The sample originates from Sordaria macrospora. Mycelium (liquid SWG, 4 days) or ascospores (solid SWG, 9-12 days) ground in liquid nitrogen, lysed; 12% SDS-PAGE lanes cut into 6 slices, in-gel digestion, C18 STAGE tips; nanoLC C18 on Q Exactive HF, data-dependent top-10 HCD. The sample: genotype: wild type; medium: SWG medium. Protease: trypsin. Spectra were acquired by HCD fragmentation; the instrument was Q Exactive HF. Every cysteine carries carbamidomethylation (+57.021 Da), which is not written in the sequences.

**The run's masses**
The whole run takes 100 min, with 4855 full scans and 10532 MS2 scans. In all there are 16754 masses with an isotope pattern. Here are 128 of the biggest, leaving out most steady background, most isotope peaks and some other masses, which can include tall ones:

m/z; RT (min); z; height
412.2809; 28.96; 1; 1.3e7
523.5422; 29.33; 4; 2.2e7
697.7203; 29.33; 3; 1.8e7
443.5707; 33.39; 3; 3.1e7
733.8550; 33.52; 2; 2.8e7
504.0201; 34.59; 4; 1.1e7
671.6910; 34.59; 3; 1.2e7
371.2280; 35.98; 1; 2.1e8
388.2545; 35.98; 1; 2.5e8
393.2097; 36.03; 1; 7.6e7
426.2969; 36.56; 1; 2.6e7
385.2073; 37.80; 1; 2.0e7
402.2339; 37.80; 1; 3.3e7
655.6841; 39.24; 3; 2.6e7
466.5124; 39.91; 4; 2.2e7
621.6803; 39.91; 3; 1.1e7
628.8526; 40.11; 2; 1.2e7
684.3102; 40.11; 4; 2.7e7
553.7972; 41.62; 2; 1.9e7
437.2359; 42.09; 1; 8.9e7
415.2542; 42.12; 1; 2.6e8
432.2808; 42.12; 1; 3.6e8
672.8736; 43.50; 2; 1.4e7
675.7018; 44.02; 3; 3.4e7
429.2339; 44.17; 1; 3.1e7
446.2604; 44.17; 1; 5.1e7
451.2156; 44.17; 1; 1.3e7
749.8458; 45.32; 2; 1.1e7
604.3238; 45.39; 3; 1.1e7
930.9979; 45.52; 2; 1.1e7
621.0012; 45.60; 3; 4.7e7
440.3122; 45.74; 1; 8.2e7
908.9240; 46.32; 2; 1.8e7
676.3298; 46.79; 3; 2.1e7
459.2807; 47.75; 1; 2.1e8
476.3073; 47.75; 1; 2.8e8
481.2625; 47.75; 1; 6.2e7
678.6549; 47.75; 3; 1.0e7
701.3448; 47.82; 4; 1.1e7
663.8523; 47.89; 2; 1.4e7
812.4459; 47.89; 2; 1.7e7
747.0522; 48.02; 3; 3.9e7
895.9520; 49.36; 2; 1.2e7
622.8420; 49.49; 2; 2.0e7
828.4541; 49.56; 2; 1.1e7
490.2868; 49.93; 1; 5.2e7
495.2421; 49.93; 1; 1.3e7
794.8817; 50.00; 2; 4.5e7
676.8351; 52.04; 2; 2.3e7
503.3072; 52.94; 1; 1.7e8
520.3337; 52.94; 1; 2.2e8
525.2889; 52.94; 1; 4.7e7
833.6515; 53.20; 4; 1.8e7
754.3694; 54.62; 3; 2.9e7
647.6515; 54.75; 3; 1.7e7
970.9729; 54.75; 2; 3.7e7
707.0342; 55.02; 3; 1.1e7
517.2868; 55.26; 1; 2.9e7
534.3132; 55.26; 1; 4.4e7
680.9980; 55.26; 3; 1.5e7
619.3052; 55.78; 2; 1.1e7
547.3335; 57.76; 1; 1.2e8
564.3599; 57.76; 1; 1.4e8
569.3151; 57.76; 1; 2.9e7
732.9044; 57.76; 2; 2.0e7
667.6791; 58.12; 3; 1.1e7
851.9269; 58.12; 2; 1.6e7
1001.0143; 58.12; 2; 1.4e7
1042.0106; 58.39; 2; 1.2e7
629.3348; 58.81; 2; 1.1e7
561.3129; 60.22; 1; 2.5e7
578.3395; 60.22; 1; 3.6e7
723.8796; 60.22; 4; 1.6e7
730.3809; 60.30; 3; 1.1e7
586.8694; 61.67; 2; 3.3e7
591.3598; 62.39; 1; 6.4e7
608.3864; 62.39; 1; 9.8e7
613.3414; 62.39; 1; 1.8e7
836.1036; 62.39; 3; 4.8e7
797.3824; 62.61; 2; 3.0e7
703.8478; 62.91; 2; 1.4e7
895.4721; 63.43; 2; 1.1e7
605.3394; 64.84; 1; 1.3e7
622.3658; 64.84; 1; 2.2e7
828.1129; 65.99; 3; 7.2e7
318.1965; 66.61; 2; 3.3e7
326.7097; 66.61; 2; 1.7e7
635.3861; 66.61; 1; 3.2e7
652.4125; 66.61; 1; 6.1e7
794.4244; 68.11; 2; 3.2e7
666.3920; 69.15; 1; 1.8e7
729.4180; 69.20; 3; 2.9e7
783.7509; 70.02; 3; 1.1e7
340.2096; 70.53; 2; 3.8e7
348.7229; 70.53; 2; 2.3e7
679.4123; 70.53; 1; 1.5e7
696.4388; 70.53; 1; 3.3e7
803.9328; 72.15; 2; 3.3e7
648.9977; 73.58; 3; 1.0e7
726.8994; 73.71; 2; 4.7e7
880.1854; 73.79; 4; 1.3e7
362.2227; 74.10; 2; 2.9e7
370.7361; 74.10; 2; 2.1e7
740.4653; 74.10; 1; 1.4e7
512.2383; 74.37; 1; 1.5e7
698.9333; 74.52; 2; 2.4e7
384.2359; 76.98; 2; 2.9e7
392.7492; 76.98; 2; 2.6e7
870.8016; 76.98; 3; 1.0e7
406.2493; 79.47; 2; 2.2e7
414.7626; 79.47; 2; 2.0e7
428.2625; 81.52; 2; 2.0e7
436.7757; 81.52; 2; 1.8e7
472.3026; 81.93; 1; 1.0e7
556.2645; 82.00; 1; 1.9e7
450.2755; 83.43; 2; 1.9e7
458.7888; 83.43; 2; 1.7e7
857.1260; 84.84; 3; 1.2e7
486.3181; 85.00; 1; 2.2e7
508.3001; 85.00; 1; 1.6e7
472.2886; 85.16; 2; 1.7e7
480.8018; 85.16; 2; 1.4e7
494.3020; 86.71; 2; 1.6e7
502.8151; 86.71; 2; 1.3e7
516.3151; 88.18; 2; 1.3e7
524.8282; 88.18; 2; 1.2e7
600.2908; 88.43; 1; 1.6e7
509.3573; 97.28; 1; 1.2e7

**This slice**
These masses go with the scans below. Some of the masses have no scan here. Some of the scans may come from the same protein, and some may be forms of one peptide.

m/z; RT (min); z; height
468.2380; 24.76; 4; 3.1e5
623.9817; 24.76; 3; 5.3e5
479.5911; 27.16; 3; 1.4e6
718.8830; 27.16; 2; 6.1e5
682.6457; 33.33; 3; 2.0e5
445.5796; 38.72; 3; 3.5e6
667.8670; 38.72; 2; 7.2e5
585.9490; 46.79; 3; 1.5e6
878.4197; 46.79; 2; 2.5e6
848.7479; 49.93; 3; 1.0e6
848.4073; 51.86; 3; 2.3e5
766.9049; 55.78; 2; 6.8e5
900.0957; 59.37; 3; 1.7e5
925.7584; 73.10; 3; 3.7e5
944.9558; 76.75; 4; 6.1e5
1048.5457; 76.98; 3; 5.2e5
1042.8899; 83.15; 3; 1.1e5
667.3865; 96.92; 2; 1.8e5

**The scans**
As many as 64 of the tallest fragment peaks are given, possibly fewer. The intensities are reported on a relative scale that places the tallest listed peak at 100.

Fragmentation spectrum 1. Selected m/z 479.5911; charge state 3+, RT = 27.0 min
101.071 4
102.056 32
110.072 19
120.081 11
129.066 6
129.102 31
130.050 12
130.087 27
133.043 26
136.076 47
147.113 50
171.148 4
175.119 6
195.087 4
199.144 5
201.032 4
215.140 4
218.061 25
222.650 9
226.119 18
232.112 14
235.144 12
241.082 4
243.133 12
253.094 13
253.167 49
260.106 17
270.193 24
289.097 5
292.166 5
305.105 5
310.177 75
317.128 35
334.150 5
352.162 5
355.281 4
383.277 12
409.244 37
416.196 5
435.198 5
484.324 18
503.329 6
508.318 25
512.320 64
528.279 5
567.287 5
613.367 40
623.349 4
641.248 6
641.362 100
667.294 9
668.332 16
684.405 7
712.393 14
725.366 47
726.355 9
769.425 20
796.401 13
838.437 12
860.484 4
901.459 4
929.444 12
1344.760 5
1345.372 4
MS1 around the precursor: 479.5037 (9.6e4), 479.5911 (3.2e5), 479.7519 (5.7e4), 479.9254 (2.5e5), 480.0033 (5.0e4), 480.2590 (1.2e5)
Marked peaks:
147.113 → y(1)
310.177 → y(2)
409.244 → y(3)
508.318 → y(4)
725.366 → y(6)
796.401 → y(7)
270.193 → b(2)
383.277 → b(3)
512.320 → b(4)
641.362 → b(5)
712.393 → b(6)
769.425 → b(7)
929.444 → b(8)
129.102 → y(1)-H2O
130.087 → y(1)-NH3
292.166 → y(2)-H2O
253.167 → b(2)-NH3
623.349 → b(5)-H2O
355.281 → a(3)
484.324 → a(4)
613.367 → a(5)
684.405 → a(6)
901.459 → a(8)
101.071 → int AG-CO
129.066 → int AG
171.148 → int VV-CO
199.144 → int VV
215.140 → int LE-CO
218.061 → int GC
232.112 → int CV-CO
243.133 → int LE
260.106 → int CV
289.097 → int AGC
317.128 → int GCV
416.196 → int GCVV
528.279 → int RLEE
102.056 → Imm-E
133.043 → Imm-C(cam)
136.076 → Imm-Y
Likeliest peptide: LRLEEAGCVVYK
ID confidence: 99%

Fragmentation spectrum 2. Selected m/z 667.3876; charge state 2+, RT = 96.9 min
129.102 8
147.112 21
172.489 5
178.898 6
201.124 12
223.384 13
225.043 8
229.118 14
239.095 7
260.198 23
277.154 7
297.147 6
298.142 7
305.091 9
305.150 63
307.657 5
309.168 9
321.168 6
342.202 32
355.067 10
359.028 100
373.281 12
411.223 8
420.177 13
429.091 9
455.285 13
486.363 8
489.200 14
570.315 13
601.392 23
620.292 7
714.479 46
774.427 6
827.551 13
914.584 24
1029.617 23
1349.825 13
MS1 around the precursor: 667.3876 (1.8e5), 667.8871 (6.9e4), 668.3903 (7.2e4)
Marked peaks:
147.112 → y(1)
260.198 → y(2)
373.281 → y(3)
486.363 → y(4)
601.392 → y(5)
714.479 → y(6)
827.551 → y(7)
914.584 → y(8)
1029.617 → y(9)
305.150 → b(2)
420.177 → b(3)
620.292 → b(5)
129.102 → y(1)-H2O
489.200 → b(4)-H2O
277.154 → a(2)
201.124 → int SI
229.118 → int ID
342.202 → int ILD
455.285 → int ILDL
Likeliest peptide: [Formyl]-YIDSILDLLLK
ID confidence: 90%

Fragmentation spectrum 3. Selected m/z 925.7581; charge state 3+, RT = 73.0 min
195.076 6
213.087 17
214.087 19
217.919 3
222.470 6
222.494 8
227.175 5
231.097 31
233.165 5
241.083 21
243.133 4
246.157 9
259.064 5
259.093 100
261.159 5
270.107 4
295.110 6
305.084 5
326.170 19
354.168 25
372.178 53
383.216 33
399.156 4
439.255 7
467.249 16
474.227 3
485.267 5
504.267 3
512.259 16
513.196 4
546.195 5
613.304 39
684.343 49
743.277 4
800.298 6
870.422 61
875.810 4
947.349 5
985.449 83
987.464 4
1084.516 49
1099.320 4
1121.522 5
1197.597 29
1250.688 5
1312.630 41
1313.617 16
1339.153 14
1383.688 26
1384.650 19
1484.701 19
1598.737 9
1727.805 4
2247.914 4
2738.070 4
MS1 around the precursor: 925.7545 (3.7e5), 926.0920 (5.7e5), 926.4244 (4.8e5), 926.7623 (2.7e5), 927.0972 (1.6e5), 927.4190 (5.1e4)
Marked peaks:
246.157 → y(2)
383.216 → y(3)
512.259 → y(4)
613.304 → y(5)
684.343 → y(6)
870.422 → y(7)
985.449 → y(8)
1084.516 → y(9)
1197.597 → y(10)
1312.630 → y(11)
1484.701 → y(13)
1727.805 → y(15)
259.093 → b(2)
372.178 → b(3)
485.267 → b(4)
241.083 → b(2)-H2O
354.168 → b(3)-H2O
467.249 → b(4)-H2O
231.097 → a(2)
213.087 → int PD
227.175 → int IL
233.165 → int LF-CO
243.133 → int EI
261.159 → int LF
270.107 → int GPD
295.110 → int FM[Oxidation]
Likeliest peptide: EEILFM[Oxidation]GPDENTADLVDWATEHAR
ID confidence: 99%

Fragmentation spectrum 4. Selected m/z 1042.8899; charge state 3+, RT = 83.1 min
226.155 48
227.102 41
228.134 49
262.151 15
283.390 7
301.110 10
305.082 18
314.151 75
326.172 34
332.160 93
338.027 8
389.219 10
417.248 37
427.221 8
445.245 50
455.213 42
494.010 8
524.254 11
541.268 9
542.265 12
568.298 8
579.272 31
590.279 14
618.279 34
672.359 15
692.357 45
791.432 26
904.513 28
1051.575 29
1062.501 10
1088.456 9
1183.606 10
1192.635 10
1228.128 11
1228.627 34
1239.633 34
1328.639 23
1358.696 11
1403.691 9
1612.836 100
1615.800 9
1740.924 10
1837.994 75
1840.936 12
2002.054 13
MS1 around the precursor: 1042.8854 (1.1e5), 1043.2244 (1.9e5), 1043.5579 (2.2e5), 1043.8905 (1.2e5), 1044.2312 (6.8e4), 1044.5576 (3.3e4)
Marked peaks:
262.151 → y(2)
579.272 → y(5)
692.357 → y(6)
791.432 → y(7)
904.513 → y(8)
1051.575 → y(9)
1239.633 → y(11)
1612.836 → y(14)
1740.924 → y(15)
1837.994 → y(16)
1228.128 → y(21)^2
228.134 → b(2)
542.265 → b(5)-NH3
226.155 → int PK
227.102 → int PE
314.151 → int PSF-H2O
326.172 → int PEV
332.160 → int PSF
389.219 → int YPK
445.245 → int PSFL
455.213 → int PEVE
618.279 → int PEVEY
Likeliest peptide: LNPSFLPEVEYPKPLYGMFLVITSESR
ID confidence: 90%

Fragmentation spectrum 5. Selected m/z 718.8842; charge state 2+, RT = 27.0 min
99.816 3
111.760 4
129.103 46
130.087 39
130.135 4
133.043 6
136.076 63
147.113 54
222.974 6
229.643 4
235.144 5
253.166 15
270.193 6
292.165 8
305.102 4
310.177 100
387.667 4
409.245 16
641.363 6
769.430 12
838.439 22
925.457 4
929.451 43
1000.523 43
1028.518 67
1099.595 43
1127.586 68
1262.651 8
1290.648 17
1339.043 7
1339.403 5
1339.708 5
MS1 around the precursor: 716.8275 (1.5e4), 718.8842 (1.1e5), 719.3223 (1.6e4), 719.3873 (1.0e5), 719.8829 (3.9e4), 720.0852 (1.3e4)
Same neutral mass as scan 1, at another charge and at about the same time. Recurring here: that scan's b(2), b(5), b(7), b(8), y(1), y(2) and y(3).
Marked peaks:
147.113 → y(1)
310.177 → y(2)
409.245 → y(3)
925.457 → y(8)
270.193 → b(2)
641.363 → b(5)
769.430 → b(7)
929.451 → b(8)
1028.518 → b(9)
1127.586 → b(10)
1290.648 → b(11)
129.103 → y(1)-H2O
130.087 → y(1)-NH3
292.165 → y(2)-H2O
253.166 → b(2)-NH3
1000.523 → a(9)
1099.595 → a(10)
1262.651 → a(11)
133.043 → Imm-C(cam)
136.076 → Imm-Y
Likeliest peptide: LRLEEAGCVVYK
ID confidence: 99%

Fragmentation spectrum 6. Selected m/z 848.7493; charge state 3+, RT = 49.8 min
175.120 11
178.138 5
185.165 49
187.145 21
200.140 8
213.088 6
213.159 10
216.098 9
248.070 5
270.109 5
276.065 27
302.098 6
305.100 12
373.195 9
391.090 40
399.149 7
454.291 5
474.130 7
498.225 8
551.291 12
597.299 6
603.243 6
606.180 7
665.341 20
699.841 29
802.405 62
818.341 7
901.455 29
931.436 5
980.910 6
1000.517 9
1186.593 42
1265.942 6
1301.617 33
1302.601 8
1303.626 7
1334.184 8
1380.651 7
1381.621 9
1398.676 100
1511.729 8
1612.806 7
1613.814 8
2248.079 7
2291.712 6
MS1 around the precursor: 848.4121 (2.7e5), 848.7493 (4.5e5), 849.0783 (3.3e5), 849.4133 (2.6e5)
Marked peaks:
175.120 → y(1)
551.291 → y(5)
665.341 → y(6)
802.405 → y(7)
901.455 → y(8)
1000.517 → y(9)
1186.593 → y(11)
1301.617 → y(12)
1398.676 → y(13)
699.841 → y(13)^2
1612.806 → y(15)
213.159 → b(2)
373.195 → b(3)
603.243 → b(5)
818.341 → b(7)
931.436 → b(8)
1380.651 → y(13)-H2O
185.165 → a(2)
213.088 → int PN[Deamidated]
216.098 → int TN
248.070 → int CD-CO
270.109 → int PN[Deamidated]G
276.065 → int CD
302.098 → int N[Deamidated]GE
391.090 → int CDD
399.149 → int PN[Deamidated]GE
1613.814 → y(15) isotope
Likeliest peptide: VLCDDTNITLPN[Deamidated]GEVVHNGTAFR isolated at M+1
ID confidence: 90%

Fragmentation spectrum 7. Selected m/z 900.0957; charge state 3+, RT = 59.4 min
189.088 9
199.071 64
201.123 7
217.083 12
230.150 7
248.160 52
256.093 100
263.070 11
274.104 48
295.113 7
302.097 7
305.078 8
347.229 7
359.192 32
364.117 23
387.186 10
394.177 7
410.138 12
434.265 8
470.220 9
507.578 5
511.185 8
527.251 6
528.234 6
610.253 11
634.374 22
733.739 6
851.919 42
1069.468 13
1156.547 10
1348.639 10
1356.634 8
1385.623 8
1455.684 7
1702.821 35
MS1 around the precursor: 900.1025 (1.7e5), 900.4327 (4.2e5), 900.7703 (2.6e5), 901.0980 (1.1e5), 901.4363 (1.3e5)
Marked peaks:
248.160 → y(2)
347.229 → y(3)
434.265 → y(4)
634.374 → y(6)
1702.821 → y(16)
851.919 → y(16)^2
1156.547 → y(21)^2
217.083 → b(2)
274.104 → b(3)
387.186 → b(4)
230.150 → y(2)-H2O
199.071 → b(2)-H2O
256.093 → b(3)-H2O
470.220 → b(5)-H2O
189.088 → a(2)
359.192 → a(4)
201.123 → int SI
263.070 → int DM[Oxidation]
364.117 → int TDM[Oxidation]
394.177 → int M[Oxidation]FV
410.138 → int DM[Oxidation]F
511.185 → int TDM[Oxidation]F
528.234 → int PCGGR
Likeliest peptide: DTGITDM[Oxidation]FVPCGGRPESIDLSSVTK
ID confidence: 90%

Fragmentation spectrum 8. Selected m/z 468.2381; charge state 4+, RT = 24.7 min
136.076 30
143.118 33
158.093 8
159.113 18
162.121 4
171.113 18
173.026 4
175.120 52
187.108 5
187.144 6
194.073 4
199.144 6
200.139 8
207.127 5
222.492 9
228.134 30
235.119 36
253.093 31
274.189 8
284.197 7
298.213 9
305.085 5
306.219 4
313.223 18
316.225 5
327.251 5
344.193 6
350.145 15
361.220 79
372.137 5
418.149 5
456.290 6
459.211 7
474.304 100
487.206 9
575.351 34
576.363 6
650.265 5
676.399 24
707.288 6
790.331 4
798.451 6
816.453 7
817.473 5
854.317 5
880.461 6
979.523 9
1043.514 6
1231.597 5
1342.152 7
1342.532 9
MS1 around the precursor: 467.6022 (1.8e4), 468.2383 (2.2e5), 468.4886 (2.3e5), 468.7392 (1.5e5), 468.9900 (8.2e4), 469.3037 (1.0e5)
Marked peaks:
175.120 → y(1)
274.189 → y(2)
361.220 → y(3)
474.304 → y(4)
575.351 → y(5)
676.399 → y(6)
880.461 → y(8)
1043.514 → y(9)
171.113 → b(2)
228.134 → b(3)
158.093 → y(1)-NH3
344.193 → y(3)-NH3
456.290 → y(4)-H2O
816.453 → y(8)-CH4SO
979.523 → y(9)-CH4SO
143.118 → a(2)
200.139 → a(3)
159.113 → int SV-CO
187.108 → int SV
235.119 → int PH
253.093 → int HD
350.145 → int PHD
487.206 → int PHDH
650.265 → int PHDHY
707.288 → int PHDHYG
136.076 → Imm-Y
Likeliest peptide: LGGIPHDHYGM[Oxidation]TTLSVR
ID confidence: 99%

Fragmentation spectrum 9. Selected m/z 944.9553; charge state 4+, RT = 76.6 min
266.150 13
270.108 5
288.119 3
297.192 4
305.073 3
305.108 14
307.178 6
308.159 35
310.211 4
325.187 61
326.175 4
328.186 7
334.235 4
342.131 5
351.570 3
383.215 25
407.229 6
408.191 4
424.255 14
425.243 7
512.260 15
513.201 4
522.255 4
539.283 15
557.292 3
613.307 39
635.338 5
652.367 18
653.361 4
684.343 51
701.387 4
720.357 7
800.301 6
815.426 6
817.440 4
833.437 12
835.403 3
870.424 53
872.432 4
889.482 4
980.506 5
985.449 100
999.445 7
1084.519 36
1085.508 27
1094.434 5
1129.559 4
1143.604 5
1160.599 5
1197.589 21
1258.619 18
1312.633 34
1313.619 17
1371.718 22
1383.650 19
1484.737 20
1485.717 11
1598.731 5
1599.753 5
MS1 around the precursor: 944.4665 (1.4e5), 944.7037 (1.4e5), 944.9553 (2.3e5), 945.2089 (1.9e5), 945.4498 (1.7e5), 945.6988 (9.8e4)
Marked peaks:
383.215 → y(3)
512.260 → y(4)
613.307 → y(5)
684.343 → y(6)
870.424 → y(7)
985.449 → y(8)
1084.519 → y(9)
1312.633 → y(11)
1599.753 → y(14)
999.445 → y(18)^2
325.187 → b(3)
424.255 → b(4)
539.283 → b(5)
652.367 → b(6)
815.426 → b(7)
1371.718 → b(12)
307.178 → b(3)-H2O
308.159 → b(3)-NH3
407.229 → b(4)-NH3
522.255 → b(5)-NH3
635.338 → b(6)-NH3
297.192 → a(3)
270.108 → int GPD
288.119 → int N[Deamidated]TA
310.211 → int PIV
328.186 → int IVD
342.131 → int PDE
425.243 → int PIVD
701.387 → int PIVDLY
Likeliest peptide: NPIVDLYGKEEILFM[Oxidation]GPDEN[Deamidated]TADLVDWATEHAR isolated at M+1
ID confidence: 85%

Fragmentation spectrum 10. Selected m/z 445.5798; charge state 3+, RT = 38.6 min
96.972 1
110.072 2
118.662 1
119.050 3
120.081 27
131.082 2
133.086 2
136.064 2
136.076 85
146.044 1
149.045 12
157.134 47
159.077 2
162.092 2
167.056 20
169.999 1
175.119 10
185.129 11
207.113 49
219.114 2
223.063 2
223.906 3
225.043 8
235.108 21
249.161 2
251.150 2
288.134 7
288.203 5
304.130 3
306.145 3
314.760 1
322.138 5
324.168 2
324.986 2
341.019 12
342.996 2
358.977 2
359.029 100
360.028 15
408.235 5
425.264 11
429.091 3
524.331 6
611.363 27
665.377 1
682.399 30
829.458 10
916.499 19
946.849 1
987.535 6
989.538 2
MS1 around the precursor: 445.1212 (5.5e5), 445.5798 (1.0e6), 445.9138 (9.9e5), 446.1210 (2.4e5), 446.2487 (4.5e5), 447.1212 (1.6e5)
Marked peaks:
175.119 → y(1)
288.203 → y(2)
425.264 → y(3)
524.331 → y(4)
611.363 → y(5)
682.399 → y(6)
916.499 → y(8)
987.535 → y(9)
185.129 → b(2)
408.235 → y(3)-NH3
665.377 → y(6)-NH3
157.134 → a(2)
131.082 → int AS-CO
159.077 → int AS
207.113 → int YA-CO
219.114 → int FA
235.108 → int YA
251.150 → int HL
288.134 → int ASF-H2O
304.130 → int YAS-H2O
306.145 → int ASF
322.138 → int YAS
324.168 → int SVH
110.072 → Imm-H
120.081 → Imm-F
136.076 → Imm-Y
Likeliest peptide: ALYASFASVHLR
ID confidence: 99%

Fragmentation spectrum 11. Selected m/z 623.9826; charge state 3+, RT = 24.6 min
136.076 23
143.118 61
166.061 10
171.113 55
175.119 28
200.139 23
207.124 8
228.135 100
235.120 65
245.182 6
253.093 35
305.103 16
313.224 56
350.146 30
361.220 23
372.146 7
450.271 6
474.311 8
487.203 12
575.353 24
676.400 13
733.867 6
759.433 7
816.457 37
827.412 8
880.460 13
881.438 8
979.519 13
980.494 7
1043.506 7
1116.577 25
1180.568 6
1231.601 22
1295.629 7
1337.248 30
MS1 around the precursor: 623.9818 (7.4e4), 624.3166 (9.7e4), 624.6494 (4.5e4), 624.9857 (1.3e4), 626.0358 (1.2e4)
The same neutral mass as scan 8, at another charge and at about the same time. Shared peaks include scan 8's b(2), b(3), y(1), y(3), y(4), y(5), y(6) and y(8).
Marked peaks:
175.119 → y(1)
361.220 → y(3)
474.311 → y(4)
575.353 → y(5)
676.400 → y(6)
880.460 → y(8)
1180.568 → y(10)
171.113 → b(2)
228.135 → b(3)
827.412 → b(8)
759.433 → y(7)-CH4SO
816.457 → y(8)-CH4SO
979.519 → y(9)-CH4SO
1116.577 → y(10)-CH4SO
1231.601 → y(11)-CH4SO
143.118 → a(2)
200.139 → a(3)
207.124 → int PH-CO
235.120 → int PH
253.093 → int HD
350.146 → int PHD
487.203 → int PHDH
136.076 → Imm-Y
Likeliest peptide: LGGIPHDHYGM[Oxidation]TTLSVR
ID confidence: 99%

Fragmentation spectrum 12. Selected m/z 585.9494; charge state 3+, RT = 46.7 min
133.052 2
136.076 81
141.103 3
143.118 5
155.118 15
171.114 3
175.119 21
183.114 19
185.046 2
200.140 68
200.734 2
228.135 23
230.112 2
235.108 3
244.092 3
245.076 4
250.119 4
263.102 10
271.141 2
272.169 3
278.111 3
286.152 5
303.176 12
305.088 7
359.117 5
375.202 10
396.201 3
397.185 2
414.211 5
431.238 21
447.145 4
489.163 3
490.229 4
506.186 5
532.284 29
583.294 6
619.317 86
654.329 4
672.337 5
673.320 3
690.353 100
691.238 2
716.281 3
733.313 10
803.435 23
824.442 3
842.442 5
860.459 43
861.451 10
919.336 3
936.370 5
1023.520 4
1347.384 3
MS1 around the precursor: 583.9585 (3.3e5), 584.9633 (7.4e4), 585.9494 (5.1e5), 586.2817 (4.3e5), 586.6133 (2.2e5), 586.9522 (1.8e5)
Marked peaks:
175.119 → y(1)
303.176 → y(2)
431.238 → y(3)
532.284 → y(4)
619.317 → y(5)
690.353 → y(6)
803.435 → y(7)
860.459 → y(8)
1023.520 → y(9)
228.135 → b(2)
375.202 → b(3)
490.229 → b(4)
733.313 → b(6)
286.152 → y(2)-NH3
414.211 → y(3)-NH3
672.337 → y(6)-H2O
673.320 → y(6)-NH3
842.442 → y(8)-H2O
716.281 → b(6)-NH3
936.370 → b(8)-NH3
200.140 → a(2)
143.118 → int GL-CO
171.114 → int GL
230.112 → int TQ
235.108 → int FD-CO
244.092 → int EN
245.076 → int DE
250.119 → int NY-CO
263.102 → int FD
278.111 → int NY
359.117 → int DEN
506.186 → int FDEN
136.076 → Imm-Y
Likeliest peptide: NLFDENYGLASTQQR
ID confidence: 99%

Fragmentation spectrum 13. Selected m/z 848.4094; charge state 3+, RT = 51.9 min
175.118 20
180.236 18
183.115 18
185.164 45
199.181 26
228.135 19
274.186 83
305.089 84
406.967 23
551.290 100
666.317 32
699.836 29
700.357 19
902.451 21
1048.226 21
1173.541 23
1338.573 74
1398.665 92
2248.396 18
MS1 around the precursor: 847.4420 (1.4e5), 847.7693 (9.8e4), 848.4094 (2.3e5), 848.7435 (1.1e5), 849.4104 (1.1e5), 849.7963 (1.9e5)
Marked peaks:
175.118 → y(1)
551.290 → y(5)
666.317 → y(6)
902.451 → y(8)
1398.665 → y(13)
699.836 → y(13)^2
185.164 → a(2)
228.135 → int NI
Likeliest peptide: VLCDDTNITLPNGEVVHN[Deamidated]GTAFR
ID confidence: 60%

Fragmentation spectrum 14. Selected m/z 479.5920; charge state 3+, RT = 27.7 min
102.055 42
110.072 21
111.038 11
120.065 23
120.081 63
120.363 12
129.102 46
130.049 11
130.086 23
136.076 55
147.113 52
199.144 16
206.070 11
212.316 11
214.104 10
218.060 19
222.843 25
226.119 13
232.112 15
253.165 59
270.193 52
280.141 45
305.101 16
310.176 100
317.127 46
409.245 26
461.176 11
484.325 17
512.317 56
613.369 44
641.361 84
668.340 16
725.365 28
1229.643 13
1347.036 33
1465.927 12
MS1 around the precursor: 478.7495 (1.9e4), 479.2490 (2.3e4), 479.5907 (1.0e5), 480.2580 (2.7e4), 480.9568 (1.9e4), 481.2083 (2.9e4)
Same neutral mass as scan 5, at another charge. Recurring here: scan 5's b(2), b(5), y(1), y(2) and y(3).
Marked peaks:
147.113 → y(1)
310.176 → y(2)
409.245 → y(3)
668.340 → y(5)
725.365 → y(6)
270.193 → b(2)
512.317 → b(4)
641.361 → b(5)
129.102 → y(1)-H2O
130.086 → y(1)-NH3
253.165 → b(2)-NH3
484.325 → a(4)
613.369 → a(5)
199.144 → int VV
218.060 → int GC
317.127 → int GCV
102.055 → Imm-E
136.076 → Imm-Y
Likeliest peptide: LRLEEAGCVVYK
ID confidence: 99%

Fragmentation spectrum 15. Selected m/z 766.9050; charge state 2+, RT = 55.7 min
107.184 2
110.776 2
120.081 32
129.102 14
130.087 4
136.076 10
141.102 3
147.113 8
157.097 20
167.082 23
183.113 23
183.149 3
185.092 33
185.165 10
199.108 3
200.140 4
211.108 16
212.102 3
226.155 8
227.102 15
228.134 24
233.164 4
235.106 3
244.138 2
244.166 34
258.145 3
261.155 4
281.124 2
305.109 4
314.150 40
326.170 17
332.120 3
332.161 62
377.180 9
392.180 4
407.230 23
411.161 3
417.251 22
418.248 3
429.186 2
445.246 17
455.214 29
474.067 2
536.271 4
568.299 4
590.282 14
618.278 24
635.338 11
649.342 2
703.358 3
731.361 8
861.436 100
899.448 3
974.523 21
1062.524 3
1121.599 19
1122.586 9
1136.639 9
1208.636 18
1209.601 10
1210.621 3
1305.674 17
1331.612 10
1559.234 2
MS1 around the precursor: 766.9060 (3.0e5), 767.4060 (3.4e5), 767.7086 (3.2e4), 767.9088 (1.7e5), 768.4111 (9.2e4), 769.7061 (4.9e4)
Marked peaks:
147.113 → y(1)
244.166 → y(2)
407.230 → y(3)
536.271 → y(4)
635.338 → y(5)
861.436 → y(7)
974.523 → y(8)
1121.599 → y(9)
1305.674 → y(11)
228.134 → b(2)
129.102 → y(1)-H2O
130.087 → y(1)-NH3
226.155 → y(2)-H2O
211.108 → b(2)-NH3
200.140 → a(2)
157.097 → int PS-CO
167.082 → int PS-H2O
185.092 → int PS
199.108 → int PE-CO
212.102 → int NP
227.102 → int PE
235.106 → int SF
314.150 → int PSF-H2O
326.170 → int PEV
332.161 → int PSF
392.180 → int VEY
445.246 → int PSFL
455.214 → int PEVE
618.278 → int PEVEY
120.081 → Imm-F
136.076 → Imm-Y
Likeliest peptide: LNPSFLPEVEYPK
ID confidence: 99%

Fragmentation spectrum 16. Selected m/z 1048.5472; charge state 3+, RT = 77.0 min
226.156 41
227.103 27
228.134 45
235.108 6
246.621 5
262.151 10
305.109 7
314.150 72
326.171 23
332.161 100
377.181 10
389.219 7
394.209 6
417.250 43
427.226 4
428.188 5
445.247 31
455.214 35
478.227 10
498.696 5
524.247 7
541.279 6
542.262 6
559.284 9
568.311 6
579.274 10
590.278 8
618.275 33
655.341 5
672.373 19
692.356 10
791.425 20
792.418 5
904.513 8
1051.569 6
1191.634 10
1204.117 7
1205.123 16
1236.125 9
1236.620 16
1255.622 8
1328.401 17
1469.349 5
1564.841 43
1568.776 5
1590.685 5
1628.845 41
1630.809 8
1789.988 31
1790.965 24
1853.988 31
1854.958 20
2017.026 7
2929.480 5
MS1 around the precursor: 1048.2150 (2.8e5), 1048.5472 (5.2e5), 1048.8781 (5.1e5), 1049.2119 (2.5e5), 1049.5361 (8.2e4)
Marked peaks:
262.151 → y(2)
478.227 → y(4)
579.274 → y(5)
692.356 → y(6)
791.425 → y(7)
904.513 → y(8)
1051.569 → y(9)
1255.622 → y(11)
1628.845 → y(14)
1853.988 → y(16)
2017.026 → y(17)
1236.125 → y(21)^2
228.134 → b(2)
559.284 → b(5)
672.373 → b(6)
1191.634 → y(11)-CH4SO
1564.841 → y(14)-CH4SO
1789.988 → y(16)-CH4SO
394.209 → b(4)-H2O
541.279 → b(5)-H2O
542.262 → b(5)-NH3
655.341 → b(6)-NH3
314.150 → int PSF-H2O
326.171 → int PEV
332.161 → int PSF
389.219 → int YPK
445.247 → int PSFL
455.214 → int PEVE
618.275 → int PEVEY
1236.620 → y(21)^2 isotope
Likeliest peptide: LNPSFLPEVEYPKPLYGM[Oxidation]FLVITSESR isolated at M+1
ID confidence: 99%

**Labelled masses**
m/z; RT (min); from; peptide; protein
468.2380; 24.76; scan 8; LGGIPHDHYGM[Oxidation]TTLSVR; NAD-specific glutamate dehydrogenase (A0A8S8ZTD9)
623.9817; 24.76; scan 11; LGGIPHDHYGM[Oxidation]TTLSVR; NAD-specific glutamate dehydrogenase (A0A8S8ZTD9)
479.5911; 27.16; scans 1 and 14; LRLEEAGCVVYK; NAD-specific glutamate dehydrogenase (A0A8S8ZTD9)
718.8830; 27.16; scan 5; LRLEEAGCVVYK; NAD-specific glutamate dehydrogenase (A0A8S8ZTD9)
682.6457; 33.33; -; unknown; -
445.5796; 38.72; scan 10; ALYASFASVHLR; NAD-specific glutamate dehydrogenase (A0A8S8ZTD9)
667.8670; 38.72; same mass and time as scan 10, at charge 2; ALYASFASVHLR; NAD-specific glutamate dehydrogenase (A0A8S8ZTD9)
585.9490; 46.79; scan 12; NLFDENYGLASTQQR; NAD-specific glutamate dehydrogenase (A0A8S8ZTD9)
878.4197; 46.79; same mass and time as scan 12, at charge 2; NLFDENYGLASTQQR; NAD-specific glutamate dehydrogenase (A0A8S8ZTD9)
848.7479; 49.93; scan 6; VLCDDTNITLPN[Deamidated]GEVVHNGTAFR isolated at M+1; NAD-specific glutamate dehydrogenase (A0A8S8ZTD9)
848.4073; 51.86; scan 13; VLCDDTNITLPNGEVVHN[Deamidated]GTAFR (uncertain); NAD-specific glutamate dehydrogenase (A0A8S8ZTD9), if the peptide is right
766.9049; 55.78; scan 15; LNPSFLPEVEYPK; NAD-specific glutamate dehydrogenase (A0A8S8ZTD9)
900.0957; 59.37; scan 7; DTGITDM[Oxidation]FVPCGGRPESIDLSSVTK; NAD-specific glutamate dehydrogenase (A0A8S8ZTD9)
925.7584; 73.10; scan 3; EEILFM[Oxidation]GPDENTADLVDWATEHAR; NAD-specific glutamate dehydrogenase (A0A8S8ZTD9)
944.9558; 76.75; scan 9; NPIVDLYGKEEILFM[Oxidation]GPDEN[Deamidated]TADLVDWATEHAR isolated at M+1; NAD-specific glutamate dehydrogenase (A0A8S8ZTD9)
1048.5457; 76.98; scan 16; LNPSFLPEVEYPKPLYGM[Oxidation]FLVITSESR isolated at M+1; NAD-specific glutamate dehydrogenase (A0A8S8ZTD9)
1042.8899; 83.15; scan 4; LNPSFLPEVEYPKPLYGMFLVITSESR; NAD-specific glutamate dehydrogenase (A0A8S8ZTD9)
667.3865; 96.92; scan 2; [Formyl]-YIDSILDLLLK; NAD-specific glutamate dehydrogenase (A0A8S8ZTD9)

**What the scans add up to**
- Scans 1, 2, 3, 4, 5, 6, 7, 8, 9, 10, 11, 12, 14, 15 and 16: 11 peptides of NAD-specific glutamate dehydrogenase (SMACR_01896, A0A8S8ZTD9). These scans cover residues 475-486, 554-580, 611-625, 656-666, 674-706, 724-740, 827-849, 856-880 and 906-917 of its 1092 residues. Scan 13 may belong here too.